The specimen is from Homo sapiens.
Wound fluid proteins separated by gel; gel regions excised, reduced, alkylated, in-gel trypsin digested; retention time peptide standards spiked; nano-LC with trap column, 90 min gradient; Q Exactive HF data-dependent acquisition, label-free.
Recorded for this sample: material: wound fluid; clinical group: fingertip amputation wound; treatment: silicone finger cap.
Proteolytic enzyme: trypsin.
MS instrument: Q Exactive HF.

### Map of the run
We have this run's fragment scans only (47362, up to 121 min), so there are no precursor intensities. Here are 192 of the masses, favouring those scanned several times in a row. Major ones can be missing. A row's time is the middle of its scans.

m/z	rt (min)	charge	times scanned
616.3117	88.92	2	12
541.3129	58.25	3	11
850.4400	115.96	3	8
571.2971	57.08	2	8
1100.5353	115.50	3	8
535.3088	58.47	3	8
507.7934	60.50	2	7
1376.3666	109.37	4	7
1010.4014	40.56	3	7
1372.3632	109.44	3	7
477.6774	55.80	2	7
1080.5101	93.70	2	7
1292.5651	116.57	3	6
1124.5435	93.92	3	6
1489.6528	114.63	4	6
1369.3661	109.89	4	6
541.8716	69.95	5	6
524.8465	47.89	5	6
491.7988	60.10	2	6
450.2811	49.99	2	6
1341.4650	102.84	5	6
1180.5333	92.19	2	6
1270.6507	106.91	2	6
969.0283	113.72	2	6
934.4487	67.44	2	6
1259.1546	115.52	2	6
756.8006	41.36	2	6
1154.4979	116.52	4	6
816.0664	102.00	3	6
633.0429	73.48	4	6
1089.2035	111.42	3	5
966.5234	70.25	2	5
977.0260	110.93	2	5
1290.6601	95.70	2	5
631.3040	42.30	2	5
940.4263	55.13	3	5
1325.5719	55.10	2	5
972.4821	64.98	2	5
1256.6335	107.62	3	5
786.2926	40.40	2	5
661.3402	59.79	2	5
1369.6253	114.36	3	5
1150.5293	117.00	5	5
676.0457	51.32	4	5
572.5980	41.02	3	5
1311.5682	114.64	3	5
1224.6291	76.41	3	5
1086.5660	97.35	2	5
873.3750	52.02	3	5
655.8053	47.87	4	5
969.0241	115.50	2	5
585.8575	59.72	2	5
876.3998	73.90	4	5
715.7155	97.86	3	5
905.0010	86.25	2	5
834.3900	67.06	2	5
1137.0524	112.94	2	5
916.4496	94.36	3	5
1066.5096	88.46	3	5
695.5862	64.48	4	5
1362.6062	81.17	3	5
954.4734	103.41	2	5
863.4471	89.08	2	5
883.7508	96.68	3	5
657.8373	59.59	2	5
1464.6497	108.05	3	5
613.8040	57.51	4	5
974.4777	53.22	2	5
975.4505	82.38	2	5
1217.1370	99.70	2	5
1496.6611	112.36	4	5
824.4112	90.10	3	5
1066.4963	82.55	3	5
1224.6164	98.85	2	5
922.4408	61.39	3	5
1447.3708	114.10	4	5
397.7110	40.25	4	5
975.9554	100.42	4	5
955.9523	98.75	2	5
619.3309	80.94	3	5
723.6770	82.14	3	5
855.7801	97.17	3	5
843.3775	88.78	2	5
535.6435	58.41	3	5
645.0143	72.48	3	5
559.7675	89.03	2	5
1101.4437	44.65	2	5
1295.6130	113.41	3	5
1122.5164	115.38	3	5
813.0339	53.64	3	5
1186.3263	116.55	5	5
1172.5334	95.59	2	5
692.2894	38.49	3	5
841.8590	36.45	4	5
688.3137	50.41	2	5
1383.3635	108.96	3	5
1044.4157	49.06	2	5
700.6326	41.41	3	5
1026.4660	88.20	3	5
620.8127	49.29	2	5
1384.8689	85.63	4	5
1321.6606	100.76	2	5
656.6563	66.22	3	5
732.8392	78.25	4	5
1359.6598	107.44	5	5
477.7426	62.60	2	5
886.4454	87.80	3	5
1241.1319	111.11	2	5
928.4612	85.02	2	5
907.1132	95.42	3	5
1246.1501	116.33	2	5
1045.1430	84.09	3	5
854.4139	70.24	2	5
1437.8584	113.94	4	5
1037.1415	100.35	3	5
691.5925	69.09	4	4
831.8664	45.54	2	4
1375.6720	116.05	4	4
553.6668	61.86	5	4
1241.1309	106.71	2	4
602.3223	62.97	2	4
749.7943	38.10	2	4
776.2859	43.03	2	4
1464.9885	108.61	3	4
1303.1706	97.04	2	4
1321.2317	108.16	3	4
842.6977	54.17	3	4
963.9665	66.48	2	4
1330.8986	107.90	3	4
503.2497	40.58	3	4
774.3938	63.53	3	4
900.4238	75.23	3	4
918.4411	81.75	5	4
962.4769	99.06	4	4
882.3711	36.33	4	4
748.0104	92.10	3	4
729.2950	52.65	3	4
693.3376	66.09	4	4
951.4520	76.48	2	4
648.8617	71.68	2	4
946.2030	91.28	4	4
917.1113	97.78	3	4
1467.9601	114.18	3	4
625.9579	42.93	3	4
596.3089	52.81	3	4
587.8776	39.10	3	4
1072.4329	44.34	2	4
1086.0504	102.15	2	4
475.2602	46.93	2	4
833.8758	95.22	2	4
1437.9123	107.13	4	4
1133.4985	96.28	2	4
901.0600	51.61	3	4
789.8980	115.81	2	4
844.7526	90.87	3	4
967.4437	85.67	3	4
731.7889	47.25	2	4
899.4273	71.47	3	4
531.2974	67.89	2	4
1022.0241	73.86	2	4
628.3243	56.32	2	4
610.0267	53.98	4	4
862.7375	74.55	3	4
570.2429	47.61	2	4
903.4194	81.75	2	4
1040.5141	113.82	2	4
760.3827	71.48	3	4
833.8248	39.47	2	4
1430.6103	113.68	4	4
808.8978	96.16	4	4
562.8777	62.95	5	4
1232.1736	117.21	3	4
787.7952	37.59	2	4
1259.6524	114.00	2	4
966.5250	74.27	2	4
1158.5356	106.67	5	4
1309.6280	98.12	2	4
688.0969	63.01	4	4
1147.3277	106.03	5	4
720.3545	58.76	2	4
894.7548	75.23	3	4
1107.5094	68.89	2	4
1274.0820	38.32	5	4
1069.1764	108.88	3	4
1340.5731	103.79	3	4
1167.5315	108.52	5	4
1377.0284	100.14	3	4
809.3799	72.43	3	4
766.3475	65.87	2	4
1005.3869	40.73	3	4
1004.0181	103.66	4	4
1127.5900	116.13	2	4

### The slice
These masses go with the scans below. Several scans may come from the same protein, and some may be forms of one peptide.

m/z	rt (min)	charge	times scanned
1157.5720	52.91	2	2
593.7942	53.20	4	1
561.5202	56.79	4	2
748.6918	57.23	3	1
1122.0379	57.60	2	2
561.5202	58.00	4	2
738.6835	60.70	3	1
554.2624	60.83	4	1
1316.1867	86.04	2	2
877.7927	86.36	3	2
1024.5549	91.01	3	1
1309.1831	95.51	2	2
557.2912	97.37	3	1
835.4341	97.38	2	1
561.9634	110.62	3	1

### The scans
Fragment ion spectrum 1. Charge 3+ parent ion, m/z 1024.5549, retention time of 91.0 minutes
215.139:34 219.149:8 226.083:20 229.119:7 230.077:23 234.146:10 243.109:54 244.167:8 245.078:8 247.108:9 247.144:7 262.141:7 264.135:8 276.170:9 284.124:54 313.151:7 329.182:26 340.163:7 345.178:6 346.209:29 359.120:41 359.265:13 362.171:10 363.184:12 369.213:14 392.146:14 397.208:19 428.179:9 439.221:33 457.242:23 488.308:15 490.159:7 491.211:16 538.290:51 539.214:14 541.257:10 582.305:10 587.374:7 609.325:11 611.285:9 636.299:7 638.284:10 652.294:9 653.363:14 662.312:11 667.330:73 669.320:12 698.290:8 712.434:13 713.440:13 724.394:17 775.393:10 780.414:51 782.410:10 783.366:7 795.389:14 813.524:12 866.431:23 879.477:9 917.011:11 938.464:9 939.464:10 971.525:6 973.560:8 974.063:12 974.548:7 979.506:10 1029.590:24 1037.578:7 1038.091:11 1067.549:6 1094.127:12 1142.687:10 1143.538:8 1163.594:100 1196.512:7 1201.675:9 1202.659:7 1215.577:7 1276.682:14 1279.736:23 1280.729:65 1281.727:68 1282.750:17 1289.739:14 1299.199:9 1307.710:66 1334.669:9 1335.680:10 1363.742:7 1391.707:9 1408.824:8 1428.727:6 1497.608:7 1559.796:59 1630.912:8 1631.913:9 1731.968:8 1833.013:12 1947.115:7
Top candidate: TLNQPDSQLQLTTGNGLFLSEGLK[Trimethyl]LVDK
Confidence in the match: less likely, 30%
Source protein: Alpha-1-antitrypsin (SERPINA1, P01009), if the peptide is right
Assigned peaks: 215.14 [b2] | 262.14 [y2] | 329.18 [b3] | 457.24 [b4] | 652.29 [b6-17] | 669.32 [b6] | 974.06 [y18^2] | 1038.09 [y19^2] | 1363.74 [y25-17^2] | 1947.12 [y18]

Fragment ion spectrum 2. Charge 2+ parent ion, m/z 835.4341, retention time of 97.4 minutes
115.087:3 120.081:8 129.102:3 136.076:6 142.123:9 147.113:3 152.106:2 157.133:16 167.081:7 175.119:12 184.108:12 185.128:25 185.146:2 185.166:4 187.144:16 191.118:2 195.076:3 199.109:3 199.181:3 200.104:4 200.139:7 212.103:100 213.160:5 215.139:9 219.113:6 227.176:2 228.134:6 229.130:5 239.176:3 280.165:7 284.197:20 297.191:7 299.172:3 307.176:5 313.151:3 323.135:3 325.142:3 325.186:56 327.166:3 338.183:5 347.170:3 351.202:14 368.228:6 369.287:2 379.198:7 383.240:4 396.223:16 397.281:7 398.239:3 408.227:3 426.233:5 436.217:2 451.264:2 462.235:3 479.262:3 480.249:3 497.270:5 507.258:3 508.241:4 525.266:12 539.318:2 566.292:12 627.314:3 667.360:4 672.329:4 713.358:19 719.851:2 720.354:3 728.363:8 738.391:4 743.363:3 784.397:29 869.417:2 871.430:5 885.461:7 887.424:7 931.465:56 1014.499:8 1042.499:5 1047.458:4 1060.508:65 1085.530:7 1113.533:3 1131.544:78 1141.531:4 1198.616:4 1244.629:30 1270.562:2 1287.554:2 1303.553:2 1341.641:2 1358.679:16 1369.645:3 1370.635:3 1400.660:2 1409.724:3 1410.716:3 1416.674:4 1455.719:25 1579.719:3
Top candidate: ITPNLAEFAFS[Formyl]LYR
Confidence in the match: highly likely, 85%
Source protein: Alpha-1-antitrypsin (SERPINA1, P01009)
Assigned peaks: 120.08 [immonium F] | 136.08 [immonium Y] | 157.13 [LA-28 internal] | 175.12 [y1] | 184.11 [PN-28 internal] | 185.13 [LA internal] | 187.14 [a2] | 191.12 [FA-28 internal] | 199.11 [TP internal] | 200.14 [NL-28 internal] | 212.10 [PN internal] | 215.14 [b2] | 219.11 [FA internal] | 228.13 [NL internal] | 284.20 [a3] | 299.17 [NLA internal] | 313.15 [TPN internal] | 325.19 [PNL internal] | 338.18 [y2] | 396.22 [PNLA internal] | 398.24 [a4] | 408.23 [b4-18] | 426.23 [b4] | 451.26 [y3] | 525.27 [PNLAE internal] | 539.32 [b5] | 566.29 [y4] | 672.33 [PNLAEF internal] | 713.36 [y5] | 719.85 [y12-17^2] | 720.35 [y12-17^2 13C] | 728.36 [y12^2] | 784.40 [y6] | 931.47 [y7] | 1042.50 [y8-18] | 1060.51 [y8] | 1113.53 [y9-18] | 1131.54 [y9] | 1244.63 [y10] | 1341.64 [y11-17] | 1358.68 [y11] | 1455.72 [y12]

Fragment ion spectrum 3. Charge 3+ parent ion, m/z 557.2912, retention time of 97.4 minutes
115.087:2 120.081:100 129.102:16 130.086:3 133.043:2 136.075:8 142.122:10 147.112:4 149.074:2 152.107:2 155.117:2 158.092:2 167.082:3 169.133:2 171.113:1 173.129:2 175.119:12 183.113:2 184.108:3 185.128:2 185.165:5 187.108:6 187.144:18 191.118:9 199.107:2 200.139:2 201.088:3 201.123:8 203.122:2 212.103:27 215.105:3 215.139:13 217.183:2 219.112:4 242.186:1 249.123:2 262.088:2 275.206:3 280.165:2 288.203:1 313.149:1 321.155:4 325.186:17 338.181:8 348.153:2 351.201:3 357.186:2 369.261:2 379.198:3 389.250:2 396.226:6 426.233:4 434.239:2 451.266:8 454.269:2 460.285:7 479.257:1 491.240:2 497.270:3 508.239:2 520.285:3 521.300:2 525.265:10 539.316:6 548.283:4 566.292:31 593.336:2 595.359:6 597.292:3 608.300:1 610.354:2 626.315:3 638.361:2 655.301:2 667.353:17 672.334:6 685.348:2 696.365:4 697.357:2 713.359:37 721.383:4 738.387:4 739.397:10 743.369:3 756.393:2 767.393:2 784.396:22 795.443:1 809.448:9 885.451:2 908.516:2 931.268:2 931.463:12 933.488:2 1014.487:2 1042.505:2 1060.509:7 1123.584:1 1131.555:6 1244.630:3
Same neutral mass as scan 2, at another charge and at about the same time. The peaks in common include that scan's y3, y4, y5, y6, y7, y8, y9 and y10.
Top candidate: ITPNLAEFAFS[Formyl]LYR
Confidence in the match: highly likely, 90%
Source protein: Alpha-1-antitrypsin (SERPINA1, P01009)
Assigned peaks: 120.08 [immonium F] | 136.08 [immonium Y] | 158.09 [y1-17] | 171.11 [TP-28 internal] | 175.12 [y1] | 184.11 [PN-28 internal] | 185.13 [LA internal] | 187.14 [a2] | 191.12 [FA-28 internal] | 199.11 [TP internal] | 201.09 [AE internal] | 212.10 [PN internal] | 215.14 [b2] | 219.11 [FA internal] | 313.15 [TPN internal] | 321.16 [y2-17] | 325.19 [PNL internal] | 338.18 [y2] | 348.15 [AEF internal] | 357.19 [y5^2] | 396.23 [PNLA internal] | 426.23 [b4] | 434.24 [y3-17] | 451.27 [y3] | 525.27 [PNLAE internal] | 539.32 [b5] | 548.28 [y4-18] | 566.29 [y4] | 610.35 [b6] | 672.33 [PNLAEF internal] | 713.36 [y5] | 721.38 [b7-18] | 739.40 [b7] | 784.40 [y6] | 931.46 [y7] | 1042.51 [y8-18] | 1060.51 [y8] | 1131.56 [y9] | 1244.63 [y10]

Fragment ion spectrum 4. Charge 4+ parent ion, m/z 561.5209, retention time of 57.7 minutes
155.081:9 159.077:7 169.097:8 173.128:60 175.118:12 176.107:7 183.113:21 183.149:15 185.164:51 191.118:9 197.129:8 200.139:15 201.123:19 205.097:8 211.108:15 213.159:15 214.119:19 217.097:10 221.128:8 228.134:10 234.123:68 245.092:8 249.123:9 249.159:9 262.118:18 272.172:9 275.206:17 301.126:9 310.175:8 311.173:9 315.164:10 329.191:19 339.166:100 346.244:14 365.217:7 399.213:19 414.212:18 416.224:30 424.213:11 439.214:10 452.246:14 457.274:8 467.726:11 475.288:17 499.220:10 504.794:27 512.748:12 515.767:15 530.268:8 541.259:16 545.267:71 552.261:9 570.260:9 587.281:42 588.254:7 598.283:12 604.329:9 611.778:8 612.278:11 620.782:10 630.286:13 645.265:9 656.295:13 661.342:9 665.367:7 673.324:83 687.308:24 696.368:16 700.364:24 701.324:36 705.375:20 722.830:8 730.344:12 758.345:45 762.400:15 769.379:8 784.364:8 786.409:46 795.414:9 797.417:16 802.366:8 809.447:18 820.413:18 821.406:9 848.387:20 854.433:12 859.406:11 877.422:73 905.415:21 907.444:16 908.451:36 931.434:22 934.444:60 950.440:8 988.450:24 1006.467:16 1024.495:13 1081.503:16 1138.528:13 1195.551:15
Top candidate: LYHSEAFTVNFGD[Carbamidomethyl]TEEAKK
Confidence in the match: about even, 60%
Lower-ranked matches: LYHSEAFTVNFGDTE[Carbamidomethyl]EAKK (less likely, 10%)
Source protein: Alpha-1-antitrypsin (SERPINA1, P01009), if the peptide is right
Assigned peaks (first sequence): 249.16 [a2] | 275.21 [y2] | 315.16 [TVN internal] | 346.24 [y3] | 414.21 [b3] | 439.21 [y7^2] | 457.27 [y4-18] | 467.73 [y8^2] | 475.29 [y4] | 541.26 [y9^2] | 598.28 [y10^2] | 604.33 [y5] | 612.28 [b5-18] | 630.29 [b5] | 673.32 [a6] | 701.32 [b6] | 705.38 [y6] | 848.39 [b7] | 859.41 [y7-18] | 877.42 [y7] | 931.43 [b8-18] | 934.44 [y8] | 1081.50 [y9] | 1195.55 [y10]

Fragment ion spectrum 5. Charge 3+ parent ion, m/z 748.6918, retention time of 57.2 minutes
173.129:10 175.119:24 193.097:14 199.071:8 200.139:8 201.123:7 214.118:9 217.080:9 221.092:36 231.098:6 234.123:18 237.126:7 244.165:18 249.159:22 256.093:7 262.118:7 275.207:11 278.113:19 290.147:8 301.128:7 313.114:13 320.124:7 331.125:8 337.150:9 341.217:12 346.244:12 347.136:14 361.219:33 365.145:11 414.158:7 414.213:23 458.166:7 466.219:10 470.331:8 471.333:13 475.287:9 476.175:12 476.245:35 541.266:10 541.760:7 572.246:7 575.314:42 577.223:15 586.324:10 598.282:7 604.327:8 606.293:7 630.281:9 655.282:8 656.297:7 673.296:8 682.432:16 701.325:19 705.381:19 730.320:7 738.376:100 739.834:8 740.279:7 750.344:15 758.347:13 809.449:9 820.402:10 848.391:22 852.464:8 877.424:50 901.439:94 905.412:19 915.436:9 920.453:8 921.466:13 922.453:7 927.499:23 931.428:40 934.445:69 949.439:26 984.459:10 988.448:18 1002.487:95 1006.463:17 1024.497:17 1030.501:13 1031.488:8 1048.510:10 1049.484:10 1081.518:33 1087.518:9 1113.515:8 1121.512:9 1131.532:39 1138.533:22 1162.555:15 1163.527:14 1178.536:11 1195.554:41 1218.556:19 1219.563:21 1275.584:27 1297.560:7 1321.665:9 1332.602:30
Top candidate: no peptide assigned

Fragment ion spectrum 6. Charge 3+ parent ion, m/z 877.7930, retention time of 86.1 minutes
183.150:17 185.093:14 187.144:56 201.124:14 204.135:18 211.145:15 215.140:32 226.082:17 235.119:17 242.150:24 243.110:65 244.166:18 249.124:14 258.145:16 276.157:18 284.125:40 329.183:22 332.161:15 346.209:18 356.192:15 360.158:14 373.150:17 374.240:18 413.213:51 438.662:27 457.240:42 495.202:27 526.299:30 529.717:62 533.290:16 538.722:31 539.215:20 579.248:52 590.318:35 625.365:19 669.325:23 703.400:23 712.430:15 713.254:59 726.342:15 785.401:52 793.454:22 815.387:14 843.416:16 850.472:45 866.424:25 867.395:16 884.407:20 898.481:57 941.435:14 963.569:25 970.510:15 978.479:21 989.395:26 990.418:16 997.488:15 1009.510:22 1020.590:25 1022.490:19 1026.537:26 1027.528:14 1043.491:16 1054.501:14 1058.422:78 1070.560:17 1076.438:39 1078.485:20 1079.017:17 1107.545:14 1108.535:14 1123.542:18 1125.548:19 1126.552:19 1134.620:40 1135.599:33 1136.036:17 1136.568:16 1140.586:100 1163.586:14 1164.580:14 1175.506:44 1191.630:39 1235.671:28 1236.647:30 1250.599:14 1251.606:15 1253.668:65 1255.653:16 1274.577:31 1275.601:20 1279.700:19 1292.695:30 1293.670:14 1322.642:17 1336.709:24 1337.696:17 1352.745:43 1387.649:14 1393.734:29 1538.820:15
Top candidate: no reliable match

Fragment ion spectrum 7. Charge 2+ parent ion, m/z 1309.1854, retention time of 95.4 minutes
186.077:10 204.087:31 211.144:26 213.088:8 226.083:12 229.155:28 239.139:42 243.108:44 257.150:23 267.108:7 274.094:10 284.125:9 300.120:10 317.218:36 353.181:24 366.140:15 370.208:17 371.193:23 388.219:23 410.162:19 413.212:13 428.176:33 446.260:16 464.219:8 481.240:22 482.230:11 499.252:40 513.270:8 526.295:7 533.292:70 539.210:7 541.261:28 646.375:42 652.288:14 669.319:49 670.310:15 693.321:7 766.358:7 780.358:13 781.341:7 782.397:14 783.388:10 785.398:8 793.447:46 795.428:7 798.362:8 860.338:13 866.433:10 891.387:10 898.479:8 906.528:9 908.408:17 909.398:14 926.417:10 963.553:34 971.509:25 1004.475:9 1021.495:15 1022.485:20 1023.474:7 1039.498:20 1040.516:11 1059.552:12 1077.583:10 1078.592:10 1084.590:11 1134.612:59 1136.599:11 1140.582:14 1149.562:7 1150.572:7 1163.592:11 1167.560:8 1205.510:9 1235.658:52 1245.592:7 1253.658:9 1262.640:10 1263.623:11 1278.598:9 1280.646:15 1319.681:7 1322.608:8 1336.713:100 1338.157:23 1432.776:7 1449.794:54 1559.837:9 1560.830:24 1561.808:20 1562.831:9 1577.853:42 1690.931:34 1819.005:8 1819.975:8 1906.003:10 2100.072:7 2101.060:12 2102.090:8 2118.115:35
Top candidate: [Carbamyl]-TLNQPDSQLQLTTGNGLFLSEGLK
Confidence in the match: about even, 40%
Source protein: Alpha-1-antitrypsin (SERPINA1, P01009), if the peptide is right
Assigned peaks: 213.09 [PD internal] | 243.11 [NQ internal] | 300.12 [PDS internal] | 317.22 [y3] | 370.21 [QLQ internal] | 428.18 [QPDS internal] | 446.26 [y4] | 482.23 [b4-18] | 533.29 [y5] | 541.26 [PDSQL internal] | 646.38 [y6] | 669.32 [PDSQLQ internal] | 781.34 [b7-18] | 793.45 [y7] | 906.53 [y8] | 909.40 [b8-18] | 963.55 [y9] | 1022.49 [b9-18] | 1023.47 [b9-17] | 1059.55 [y20^2] | 1077.58 [y10] | 1078.59 [y10 13C] | 1134.61 [y11] | 1235.66 [y12] | 1263.62 [b11-18] | 1319.68 [y13-17] | 1336.71 [y13] | 1432.78 [y14-17] | 1449.79 [y14] | 1559.84 [y15-18] | 1560.83 [y15-17] | 1577.85 [y15] | 1690.93 [y16] | 1819.01 [y17] | 1906.00 [y18] | 2100.07 [y20-18] | 2101.06 [y20-17] | 2118.12 [y20]

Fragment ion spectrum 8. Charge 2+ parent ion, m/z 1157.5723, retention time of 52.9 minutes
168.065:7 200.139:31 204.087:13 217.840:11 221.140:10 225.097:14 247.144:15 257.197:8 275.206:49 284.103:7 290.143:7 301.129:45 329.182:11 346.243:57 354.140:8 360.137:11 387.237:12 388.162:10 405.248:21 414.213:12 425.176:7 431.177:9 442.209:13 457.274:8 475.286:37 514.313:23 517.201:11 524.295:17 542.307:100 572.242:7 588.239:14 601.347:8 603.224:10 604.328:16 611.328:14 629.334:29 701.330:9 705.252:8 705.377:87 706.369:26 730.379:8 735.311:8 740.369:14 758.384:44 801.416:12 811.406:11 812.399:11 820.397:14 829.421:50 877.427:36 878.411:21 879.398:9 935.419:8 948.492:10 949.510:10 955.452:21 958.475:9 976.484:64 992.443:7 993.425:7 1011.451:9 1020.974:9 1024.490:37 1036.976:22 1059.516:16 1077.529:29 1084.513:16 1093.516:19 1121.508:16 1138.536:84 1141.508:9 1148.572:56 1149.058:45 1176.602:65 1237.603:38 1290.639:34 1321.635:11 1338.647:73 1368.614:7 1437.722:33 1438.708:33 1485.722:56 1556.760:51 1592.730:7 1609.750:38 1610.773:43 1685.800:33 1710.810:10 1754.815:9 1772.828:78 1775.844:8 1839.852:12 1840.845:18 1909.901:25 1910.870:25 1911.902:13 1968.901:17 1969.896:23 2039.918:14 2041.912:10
Top candidate: KLYHSEAFTVNFGDTEEAKK
Confidence in the match: almost certain, 99%
Source protein: Alpha-1-antitrypsin (SERPINA1, P01009)
Assigned peaks: 200.14 [AK internal] | 225.10 [HS internal] | 257.20 [y2-18] | 275.21 [y2] | 301.13 [YH internal] | 329.18 [EAK internal] | 346.24 [y3] | 354.14 [HSE internal] | 360.14 [TEE internal] | 387.24 [b3-18] | 388.16 [YHS internal] | 405.25 [b3] | 414.21 [LYH internal] | 425.18 [HSEA internal] | 431.18 [TEEA internal] | 457.27 [y4-18] | 475.29 [y4] | 514.31 [a4] | 517.20 [YHSE internal] | 524.30 [b4-18] | 542.31 [b4] | 601.35 [a5] | 604.33 [y5] | 611.33 [b5-18] | 629.33 [b5] | 705.38 [y6] | 740.37 [b6-18] | 758.38 [b6] | 811.41 [b7-18] | 812.40 [b7-17] | 820.40 [y7] | 829.42 [b7] | 877.43 [y8] | 878.41 [y16-17^2] | 948.49 [a8] | 955.45 [y17^2] | 958.48 [b8-18] | 976.48 [b8] | 1011.45 [b18-18^2] | 1024.49 [y9] | 1036.98 [y18^2] | 1059.52 [b9-18] | 1077.53 [b9] | 1084.51 [b19^2] | 1093.52 [y19^2] | 1121.51 [y10-17] | 1138.54 [y10] | 1148.57 [parent-18^2] | 1149.06 [parent-17^2] | 1176.60 [b10] | 1237.60 [y11] | 1290.64 [b11] | 1321.64 [y12-17] | 1338.65 [y12] | 1437.72 [b12] | 1485.72 [y13] | 1556.76 [y14] | 1592.73 [b14-17] | 1609.75 [b14] | 1685.80 [y15] | 1710.81 [b15] | 1754.82 [y16-18] | 1772.83 [y16] | 1839.85 [b16] | 1840.85 [b16 13C] | 1909.90 [y17] | 1968.90 [b17] | 1969.90 [b17 13C] | 2039.92 [b18]

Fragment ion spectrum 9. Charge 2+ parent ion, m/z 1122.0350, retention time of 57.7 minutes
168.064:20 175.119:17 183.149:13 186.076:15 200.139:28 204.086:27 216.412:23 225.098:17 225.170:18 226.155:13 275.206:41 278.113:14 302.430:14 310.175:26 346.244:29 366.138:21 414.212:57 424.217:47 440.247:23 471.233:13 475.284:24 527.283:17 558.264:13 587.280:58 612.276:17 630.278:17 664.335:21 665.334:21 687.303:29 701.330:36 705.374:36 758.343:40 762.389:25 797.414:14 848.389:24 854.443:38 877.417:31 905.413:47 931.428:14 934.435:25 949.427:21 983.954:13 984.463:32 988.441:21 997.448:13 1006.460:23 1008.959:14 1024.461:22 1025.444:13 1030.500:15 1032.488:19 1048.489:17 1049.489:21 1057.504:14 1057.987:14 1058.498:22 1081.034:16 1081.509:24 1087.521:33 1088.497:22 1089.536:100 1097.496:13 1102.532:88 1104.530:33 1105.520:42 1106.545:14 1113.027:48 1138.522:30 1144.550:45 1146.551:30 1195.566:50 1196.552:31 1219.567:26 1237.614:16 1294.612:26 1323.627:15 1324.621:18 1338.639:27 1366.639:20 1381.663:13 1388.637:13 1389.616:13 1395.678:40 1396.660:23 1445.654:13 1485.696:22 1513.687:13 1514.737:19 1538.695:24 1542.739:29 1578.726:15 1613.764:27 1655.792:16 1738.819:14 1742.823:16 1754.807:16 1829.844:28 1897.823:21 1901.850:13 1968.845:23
Relative to scan 8, this peptide measures about 71.07 Da lighter. Shared peaks include that scan's y2, y3, y4 and y6. Shifted by that mass: scan 8's b12 to 1366.64, b14 to 1538.70 (b13 here), b17 to 1897.82 (b16 here), b18 to 1968.85 (b17 here).
Top candidate: LYHSEAFTVNFGD[Carbamidomethyl]TEEAKK
Confidence in the match: more likely than not, 65%
Source protein: Alpha-1-antitrypsin (SERPINA1, P01009), if the peptide is right
Assigned peaks: 275.21 [y2] | 346.24 [y3] | 414.21 [b3] | 475.28 [y4] | 612.28 [b5-18] | 630.28 [b5] | 701.33 [b6] | 705.37 [y6] | 848.39 [b7] | 877.42 [y7] | 931.43 [b8-18] | 934.44 [y8] | 949.43 [b8] | 983.95 [y17^2] | 1030.50 [b9-18] | 1048.49 [b9] | 1049.49 [b9 13C] | 1081.51 [y9] | 1113.03 [parent-18^2] | 1144.55 [b10-18] | 1195.57 [y10] | 1294.61 [y11] | 1338.64 [a12] | 1366.64 [b12] | 1395.68 [y12] | 1538.70 [b13] | 1542.74 [y13] | 1613.76 [y14] | 1742.82 [y15] | 1829.84 [y16] | 1897.82 [b16] | 1968.85 [b17]

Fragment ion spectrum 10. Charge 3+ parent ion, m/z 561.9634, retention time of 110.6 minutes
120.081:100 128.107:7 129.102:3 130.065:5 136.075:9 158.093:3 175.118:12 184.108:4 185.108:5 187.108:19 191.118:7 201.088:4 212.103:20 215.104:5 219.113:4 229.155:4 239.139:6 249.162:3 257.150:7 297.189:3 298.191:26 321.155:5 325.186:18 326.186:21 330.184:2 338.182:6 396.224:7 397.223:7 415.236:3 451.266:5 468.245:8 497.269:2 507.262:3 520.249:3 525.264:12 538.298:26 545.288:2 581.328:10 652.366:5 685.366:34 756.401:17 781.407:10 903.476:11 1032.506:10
Relative to scan 2, this peptide measures about 14.01 Da heavier. Recurring here: scan 2's y1, y2 and y3.
Top candidate: [Acetyl]-ITPNLAEFAFSLYR
Confidence in the match: highly likely, 85%
Source protein: Alpha-1-antitrypsin (SERPINA1, P01009)
Assigned peaks: 120.08 [immonium F] | 128.11 [a1] | 136.08 [immonium Y] | 158.09 [y1-17] | 175.12 [y1] | 184.11 [PN-28 internal] | 191.12 [FA-28 internal] | 201.09 [AE internal] | 212.10 [PN internal] | 219.11 [FA internal] | 229.16 [a2] | 239.14 [b2-18] | 257.15 [b2] | 321.16 [y2-17] | 325.19 [PNL internal] | 338.18 [y2] | 396.22 [PNLA internal] | 451.27 [y3] | 468.25 [b4] | 525.26 [PNLAE internal] | 538.30 [y4] | 581.33 [b5] | 652.37 [b6] | 685.37 [y5] | 756.40 [y6] | 781.41 [b7] | 903.48 [y7] | 1032.51 [y8]

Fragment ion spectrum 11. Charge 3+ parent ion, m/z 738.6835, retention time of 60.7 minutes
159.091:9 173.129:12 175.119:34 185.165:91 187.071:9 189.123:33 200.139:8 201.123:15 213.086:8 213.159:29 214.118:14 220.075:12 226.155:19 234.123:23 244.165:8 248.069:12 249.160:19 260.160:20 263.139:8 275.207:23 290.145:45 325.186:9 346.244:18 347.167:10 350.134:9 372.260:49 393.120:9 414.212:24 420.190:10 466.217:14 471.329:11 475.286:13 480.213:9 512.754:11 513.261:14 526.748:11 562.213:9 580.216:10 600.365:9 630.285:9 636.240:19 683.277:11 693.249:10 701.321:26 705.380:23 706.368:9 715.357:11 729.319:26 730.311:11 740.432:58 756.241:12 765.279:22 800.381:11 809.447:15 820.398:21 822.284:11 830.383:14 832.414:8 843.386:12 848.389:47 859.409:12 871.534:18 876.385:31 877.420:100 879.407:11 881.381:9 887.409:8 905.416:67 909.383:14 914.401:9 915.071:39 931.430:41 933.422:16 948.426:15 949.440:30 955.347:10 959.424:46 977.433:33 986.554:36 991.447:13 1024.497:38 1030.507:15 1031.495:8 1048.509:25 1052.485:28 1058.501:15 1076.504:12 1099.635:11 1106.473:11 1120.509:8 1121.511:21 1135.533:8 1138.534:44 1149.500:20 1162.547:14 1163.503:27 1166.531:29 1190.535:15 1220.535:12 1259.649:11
Relative to scan 8, this peptide measures about 100.10 Da lighter. Shared peaks include scan 8's y2, y3, y4, y6, y7, y8, y9 and y10. Shifted by that mass: scan 8's b9 to 977.43 (b8 here), b10 to 1076.50 (b9 here), b11 to 1190.54 (b10 here).
Top candidate: LYHSEAFT[Formyl]VNFGDTEEAKK
Confidence in the match: more likely than not, 75%
Source protein: Alpha-1-antitrypsin (SERPINA1, P01009), if the peptide is right
Assigned peaks: 249.16 [a2] | 275.21 [y2] | 346.24 [y3] | 414.21 [b3] | 475.29 [y4] | 480.21 [b8-18^2] | 512.75 [y9^2] | 630.29 [b5] | 701.32 [b6] | 705.38 [y6] | 820.40 [y7] | 830.38 [b7-18] | 848.39 [b7] | 859.41 [y8-18] | 877.42 [y8] | 949.44 [a8] | 959.42 [b8-18] | 977.43 [b8] | 1024.50 [y9] | 1048.51 [a9] | 1058.50 [b9-18] | 1076.50 [b9] | 1120.51 [y10-18] | 1121.51 [y10-17] | 1138.53 [y10] | 1162.55 [a10] | 1190.54 [b10]

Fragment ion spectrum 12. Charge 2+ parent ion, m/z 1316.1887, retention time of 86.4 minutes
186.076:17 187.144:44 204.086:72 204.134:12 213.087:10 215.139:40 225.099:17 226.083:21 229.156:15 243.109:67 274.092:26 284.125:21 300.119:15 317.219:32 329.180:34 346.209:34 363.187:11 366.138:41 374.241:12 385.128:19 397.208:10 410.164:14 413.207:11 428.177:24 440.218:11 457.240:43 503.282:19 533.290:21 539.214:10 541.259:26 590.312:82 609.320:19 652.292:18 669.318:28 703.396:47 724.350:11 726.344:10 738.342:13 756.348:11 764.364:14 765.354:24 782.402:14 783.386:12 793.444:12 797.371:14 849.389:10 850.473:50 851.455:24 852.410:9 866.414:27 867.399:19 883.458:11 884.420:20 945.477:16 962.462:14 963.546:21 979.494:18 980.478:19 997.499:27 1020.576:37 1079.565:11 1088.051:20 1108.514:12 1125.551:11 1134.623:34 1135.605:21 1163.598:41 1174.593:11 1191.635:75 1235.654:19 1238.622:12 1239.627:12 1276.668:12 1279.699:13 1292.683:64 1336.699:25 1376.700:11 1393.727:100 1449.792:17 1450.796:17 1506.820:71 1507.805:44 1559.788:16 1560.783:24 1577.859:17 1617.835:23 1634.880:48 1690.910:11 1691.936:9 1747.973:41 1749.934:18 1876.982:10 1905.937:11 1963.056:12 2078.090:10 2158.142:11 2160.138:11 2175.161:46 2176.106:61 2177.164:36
Top candidate: unknown

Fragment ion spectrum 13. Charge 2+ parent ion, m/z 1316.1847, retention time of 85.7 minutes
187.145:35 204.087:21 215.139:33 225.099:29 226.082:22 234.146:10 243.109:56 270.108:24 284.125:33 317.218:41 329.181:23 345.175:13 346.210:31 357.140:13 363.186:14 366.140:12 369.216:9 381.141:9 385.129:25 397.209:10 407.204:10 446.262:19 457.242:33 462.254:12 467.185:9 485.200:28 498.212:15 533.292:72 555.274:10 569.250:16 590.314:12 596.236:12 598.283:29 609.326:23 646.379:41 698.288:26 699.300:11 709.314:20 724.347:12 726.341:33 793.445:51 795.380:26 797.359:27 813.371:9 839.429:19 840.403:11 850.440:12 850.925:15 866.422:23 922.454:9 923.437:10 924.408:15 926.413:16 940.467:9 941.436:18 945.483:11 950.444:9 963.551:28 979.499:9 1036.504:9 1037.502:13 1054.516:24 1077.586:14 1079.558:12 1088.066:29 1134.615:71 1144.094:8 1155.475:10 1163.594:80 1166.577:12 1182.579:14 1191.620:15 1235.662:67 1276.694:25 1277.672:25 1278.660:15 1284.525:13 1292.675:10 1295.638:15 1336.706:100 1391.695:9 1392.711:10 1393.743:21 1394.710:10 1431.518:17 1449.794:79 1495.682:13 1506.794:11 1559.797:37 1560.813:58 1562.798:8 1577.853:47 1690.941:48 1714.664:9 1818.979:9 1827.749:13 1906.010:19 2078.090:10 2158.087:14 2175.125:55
Top candidate: TLNQPD[Carbamidomethyl]SQLQLTTGNGLFLSEGLK
Confidence in the match: highly likely, 90%
Source protein: Alpha-1-antitrypsin (SERPINA1, P01009)
Assigned peaks: 187.15 [a2] | 215.14 [b2] | 243.11 [NQ internal] | 270.11 [PD[Carbamidomethyl] internal] | 317.22 [y3] | 329.18 [b3] | 357.14 [PD[Carbamidomethyl]S internal] | 446.26 [y4] | 457.24 [b4] | 485.20 [QPD[Carbamidomethyl]S internal] | 533.29 [y5] | 598.28 [PD[Carbamidomethyl]SQL internal] | 609.33 [y12-18^2] | 646.38 [y6] | 709.31 [b6-17] | 726.34 [b6] | 793.45 [y7] | 813.37 [b7] | 924.41 [b8-17] | 941.44 [b8] | 963.55 [y9] | 1036.50 [b9-18] | 1037.50 [b9-17] | 1054.52 [b9] | 1077.59 [y10] | 1079.56 [y20-17^2] | 1088.07 [y20^2] | 1134.62 [y11] | 1182.58 [b10] | 1235.66 [y12] | 1336.71 [y13] | 1449.79 [y14] | 1560.81 [y15-17] | 1577.85 [y15] | 1690.94 [y16] | 1818.98 [y17] | 1906.01 [y18] | 2078.09 [y19] | 2158.09 [y20-17] | 2175.13 [y20]

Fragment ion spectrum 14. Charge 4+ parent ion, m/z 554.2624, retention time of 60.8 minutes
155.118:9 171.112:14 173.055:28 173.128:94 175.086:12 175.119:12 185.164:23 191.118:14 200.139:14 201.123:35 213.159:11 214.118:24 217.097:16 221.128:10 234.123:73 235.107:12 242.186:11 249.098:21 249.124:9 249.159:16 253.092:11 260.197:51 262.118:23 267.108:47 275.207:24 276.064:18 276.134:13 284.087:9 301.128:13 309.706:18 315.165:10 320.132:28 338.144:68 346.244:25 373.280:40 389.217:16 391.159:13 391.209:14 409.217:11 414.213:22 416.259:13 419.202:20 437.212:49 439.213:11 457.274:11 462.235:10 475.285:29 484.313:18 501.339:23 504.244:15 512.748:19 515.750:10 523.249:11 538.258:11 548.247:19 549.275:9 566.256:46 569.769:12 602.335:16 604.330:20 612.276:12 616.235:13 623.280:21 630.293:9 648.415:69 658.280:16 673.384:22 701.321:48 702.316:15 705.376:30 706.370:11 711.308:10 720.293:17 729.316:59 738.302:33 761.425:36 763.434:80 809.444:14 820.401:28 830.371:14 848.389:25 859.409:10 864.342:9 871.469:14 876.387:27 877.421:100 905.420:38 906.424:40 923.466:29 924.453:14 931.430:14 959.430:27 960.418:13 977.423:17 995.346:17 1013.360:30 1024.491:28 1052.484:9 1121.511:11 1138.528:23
Compared with scan 8, this peptide measures about 100.11 Da lighter. The peaks in common include that scan's y3, y4, y5, y6, y7, y8, y9 and y10. Shifted by that mass: that scan's b6 to 658.28 (b5 here), b7 to 729.32 (b6 here), b8 to 876.39 (b7 here), b9 to 977.42 (b8 here).
Top candidate: LYHS[Formyl]EAFTVNFGDTEEAKK
Confidence in the match: about even, 60%
Lower-ranked matches: LYHSEAFT[Formyl]VNFGDTEEAKK (less likely, 25%)
Source protein: Alpha-1-antitrypsin (SERPINA1, P01009)
Assigned peaks (first sequence): 249.16 [a2] | 275.21 [y2] | 315.17 [TVN internal] | 346.24 [y3] | 414.21 [b3] | 439.21 [y8^2] | 457.27 [y4-18] | 462.24 [FTVN internal] | 475.29 [y4] | 504.24 [y9-17^2] | 512.75 [y9^2] | 569.77 [y10^2] | 604.33 [y5] | 658.28 [b5] | 701.32 [a6] | 705.38 [y6] | 711.31 [b6-18] | 729.32 [b6] | 820.40 [y7] | 848.39 [a7] | 859.41 [y8-18] | 876.39 [b7] | 877.42 [y8] | 959.43 [b8-18] | 977.42 [b8] | 1024.49 [y9] | 1121.51 [y10-17] | 1138.53 [y10]

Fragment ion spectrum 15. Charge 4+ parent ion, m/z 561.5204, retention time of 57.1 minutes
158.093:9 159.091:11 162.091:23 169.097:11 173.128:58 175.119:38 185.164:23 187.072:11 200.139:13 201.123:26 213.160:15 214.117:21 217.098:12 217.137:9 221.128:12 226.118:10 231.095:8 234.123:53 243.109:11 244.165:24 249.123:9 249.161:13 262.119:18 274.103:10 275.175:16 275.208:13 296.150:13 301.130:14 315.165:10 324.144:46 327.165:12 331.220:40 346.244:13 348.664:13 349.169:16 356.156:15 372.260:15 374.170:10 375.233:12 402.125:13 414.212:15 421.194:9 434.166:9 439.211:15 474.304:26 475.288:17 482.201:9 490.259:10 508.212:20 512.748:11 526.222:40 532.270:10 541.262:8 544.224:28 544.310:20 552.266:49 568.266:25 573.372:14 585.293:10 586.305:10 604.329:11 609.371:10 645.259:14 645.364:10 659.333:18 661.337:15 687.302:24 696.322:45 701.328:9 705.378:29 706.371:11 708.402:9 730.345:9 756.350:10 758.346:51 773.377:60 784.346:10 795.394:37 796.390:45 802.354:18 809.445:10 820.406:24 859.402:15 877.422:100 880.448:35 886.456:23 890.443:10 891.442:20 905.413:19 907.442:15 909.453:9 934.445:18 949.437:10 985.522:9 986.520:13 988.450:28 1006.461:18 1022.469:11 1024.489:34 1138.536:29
Against scan 8, the neutral mass is about 71.08 Da lighter. The peaks in common include scan 8's y3, y4, y5, y6, y7, y8, y9 and y10. Moved by the same mass: scan 8's b6 to 687.30 (b5 here), b7 to 758.35 (b6 here), b8 to 905.41 (b7 here), b9 to 1006.46 (b8 here).
Top candidate: LYHSE[Carbamidomethyl]AFTVNFGDTEEAKK
Confidence in the match: about even, 60%
Lower-ranked matches: LYH[Carbamidomethyl]SEAFTVNFGDTEEAKK (less likely, 10%)
Source protein: Alpha-1-antitrypsin (SERPINA1, P01009), if the peptide is right
Assigned peaks (first sequence): 249.16 [a2] | 274.10 [GDT internal] | 275.21 [y2] | 315.17 [TVN internal] | 346.24 [y3] | 414.21 [b3] | 434.17 [NFGD internal] | 439.21 [y8^2] | 475.29 [y4] | 482.20 [HSE[Carbamidomethyl]A internal] | 512.75 [y9^2] | 604.33 [y5] | 687.30 [b5] | 705.38 [y6] | 730.35 [a6] | 758.35 [b6] | 820.41 [y7] | 859.40 [y8-18] | 877.42 [y8] | 905.41 [b7] | 988.45 [b8-18] | 1006.46 [b8] | 1024.49 [y9] | 1138.54 [y10]

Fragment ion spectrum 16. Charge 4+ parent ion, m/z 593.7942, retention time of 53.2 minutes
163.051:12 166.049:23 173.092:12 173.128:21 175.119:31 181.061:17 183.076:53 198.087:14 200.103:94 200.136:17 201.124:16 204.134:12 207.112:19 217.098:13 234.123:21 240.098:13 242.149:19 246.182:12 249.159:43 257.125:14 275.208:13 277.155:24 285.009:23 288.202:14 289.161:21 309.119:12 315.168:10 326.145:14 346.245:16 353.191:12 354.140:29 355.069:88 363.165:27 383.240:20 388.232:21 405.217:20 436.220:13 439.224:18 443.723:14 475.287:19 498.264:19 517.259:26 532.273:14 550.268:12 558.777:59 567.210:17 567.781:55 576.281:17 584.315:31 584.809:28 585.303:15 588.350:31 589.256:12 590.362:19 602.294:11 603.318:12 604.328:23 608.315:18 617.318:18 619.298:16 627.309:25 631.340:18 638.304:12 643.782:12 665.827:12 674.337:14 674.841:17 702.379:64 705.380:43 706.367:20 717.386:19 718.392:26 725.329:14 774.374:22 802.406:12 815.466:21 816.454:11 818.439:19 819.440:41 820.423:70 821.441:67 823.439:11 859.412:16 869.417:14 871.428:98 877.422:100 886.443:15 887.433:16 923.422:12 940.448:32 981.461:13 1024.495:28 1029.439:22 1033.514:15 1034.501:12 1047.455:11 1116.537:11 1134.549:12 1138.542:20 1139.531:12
Relative to scan 8, the neutral mass is about 58.02 Da heavier. Shared peaks include scan 8's y2, y3, y4, y5, y6, y8, y9 and y10. Shifted by that mass: that scan's b7 to 887.43, b8 to 1034.50.
Top candidate: K[Carboxymethyl]LYHSEAFTVNFGDTEEAKK
Confidence in the match: more likely than not, 65%
Source protein: Alpha-1-antitrypsin (SERPINA1, P01009), if the peptide is right
Assigned peaks: 275.21 [y2] | 346.25 [y3] | 353.19 [y6^2] | 439.22 [y8^2] | 475.29 [y4] | 604.33 [y5] | 619.30 [y11^2] | 665.83 [b11-18^2] | 674.84 [b11^2] | 705.38 [y6] | 802.41 [y7-18] | 859.41 [y8-18] | 869.42 [b7-18] | 877.42 [y8] | 887.43 [b7] | 1024.50 [y9] | 1034.50 [b8] | 1138.54 [y10]

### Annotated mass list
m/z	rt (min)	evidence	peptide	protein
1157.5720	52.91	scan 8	KLYHSEAFTVNFGDTEEAKK	SERPINA1
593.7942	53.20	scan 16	K[Carboxymethyl]LYHSEAFTVNFGDTEEAKK (uncertain)	SERPINA1, if the peptide is right
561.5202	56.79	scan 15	LYHSE[Carbamidomethyl]AFTVNFGDTEEAKK (uncertain)	SERPINA1, if the peptide is right
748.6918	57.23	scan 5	not assigned	-
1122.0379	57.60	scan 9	LYHSEAFTVNFGD[Carbamidomethyl]TEEAKK (uncertain)	SERPINA1, if the peptide is right
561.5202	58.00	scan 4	LYHSEAFTVNFGD[Carbamidomethyl]TEEAKK (uncertain)	SERPINA1, if the peptide is right
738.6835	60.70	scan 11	LYHSEAFT[Formyl]VNFGDTEEAKK (uncertain)	SERPINA1, if the peptide is right
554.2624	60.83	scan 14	LYHS[Formyl]EAFTVNFGDTEEAKK (site uncertain)	SERPINA1
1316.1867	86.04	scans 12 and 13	TLNQPD[Carbamidomethyl]SQLQLTTGNGLFLSEGLK	SERPINA1
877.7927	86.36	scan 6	not assigned	-
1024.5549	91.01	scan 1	TLNQPDSQLQLTTGNGLFLSEGLK[Trimethyl]LVDK (only a guess)	SERPINA1, if the peptide is right
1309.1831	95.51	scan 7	[Carbamyl]-TLNQPDSQLQLTTGNGLFLSEGLK (only a guess)	SERPINA1, if the peptide is right
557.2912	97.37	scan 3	ITPNLAEFAFS[Formyl]LYR	SERPINA1
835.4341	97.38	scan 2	ITPNLAEFAFS[Formyl]LYR	SERPINA1
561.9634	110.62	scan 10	[Acetyl]-ITPNLAEFAFSLYR	SERPINA1

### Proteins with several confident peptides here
- Scans 2, 3, 8, 10, 13 and 14: 4 peptides of Alpha-1-antitrypsin (SERPINA1, P01009). These scans cover residues 50-63, 126-149 and 160-179 of its 418 residues. Scans 1, 4, 7, 9, 11, 15 and 16 may belong here too.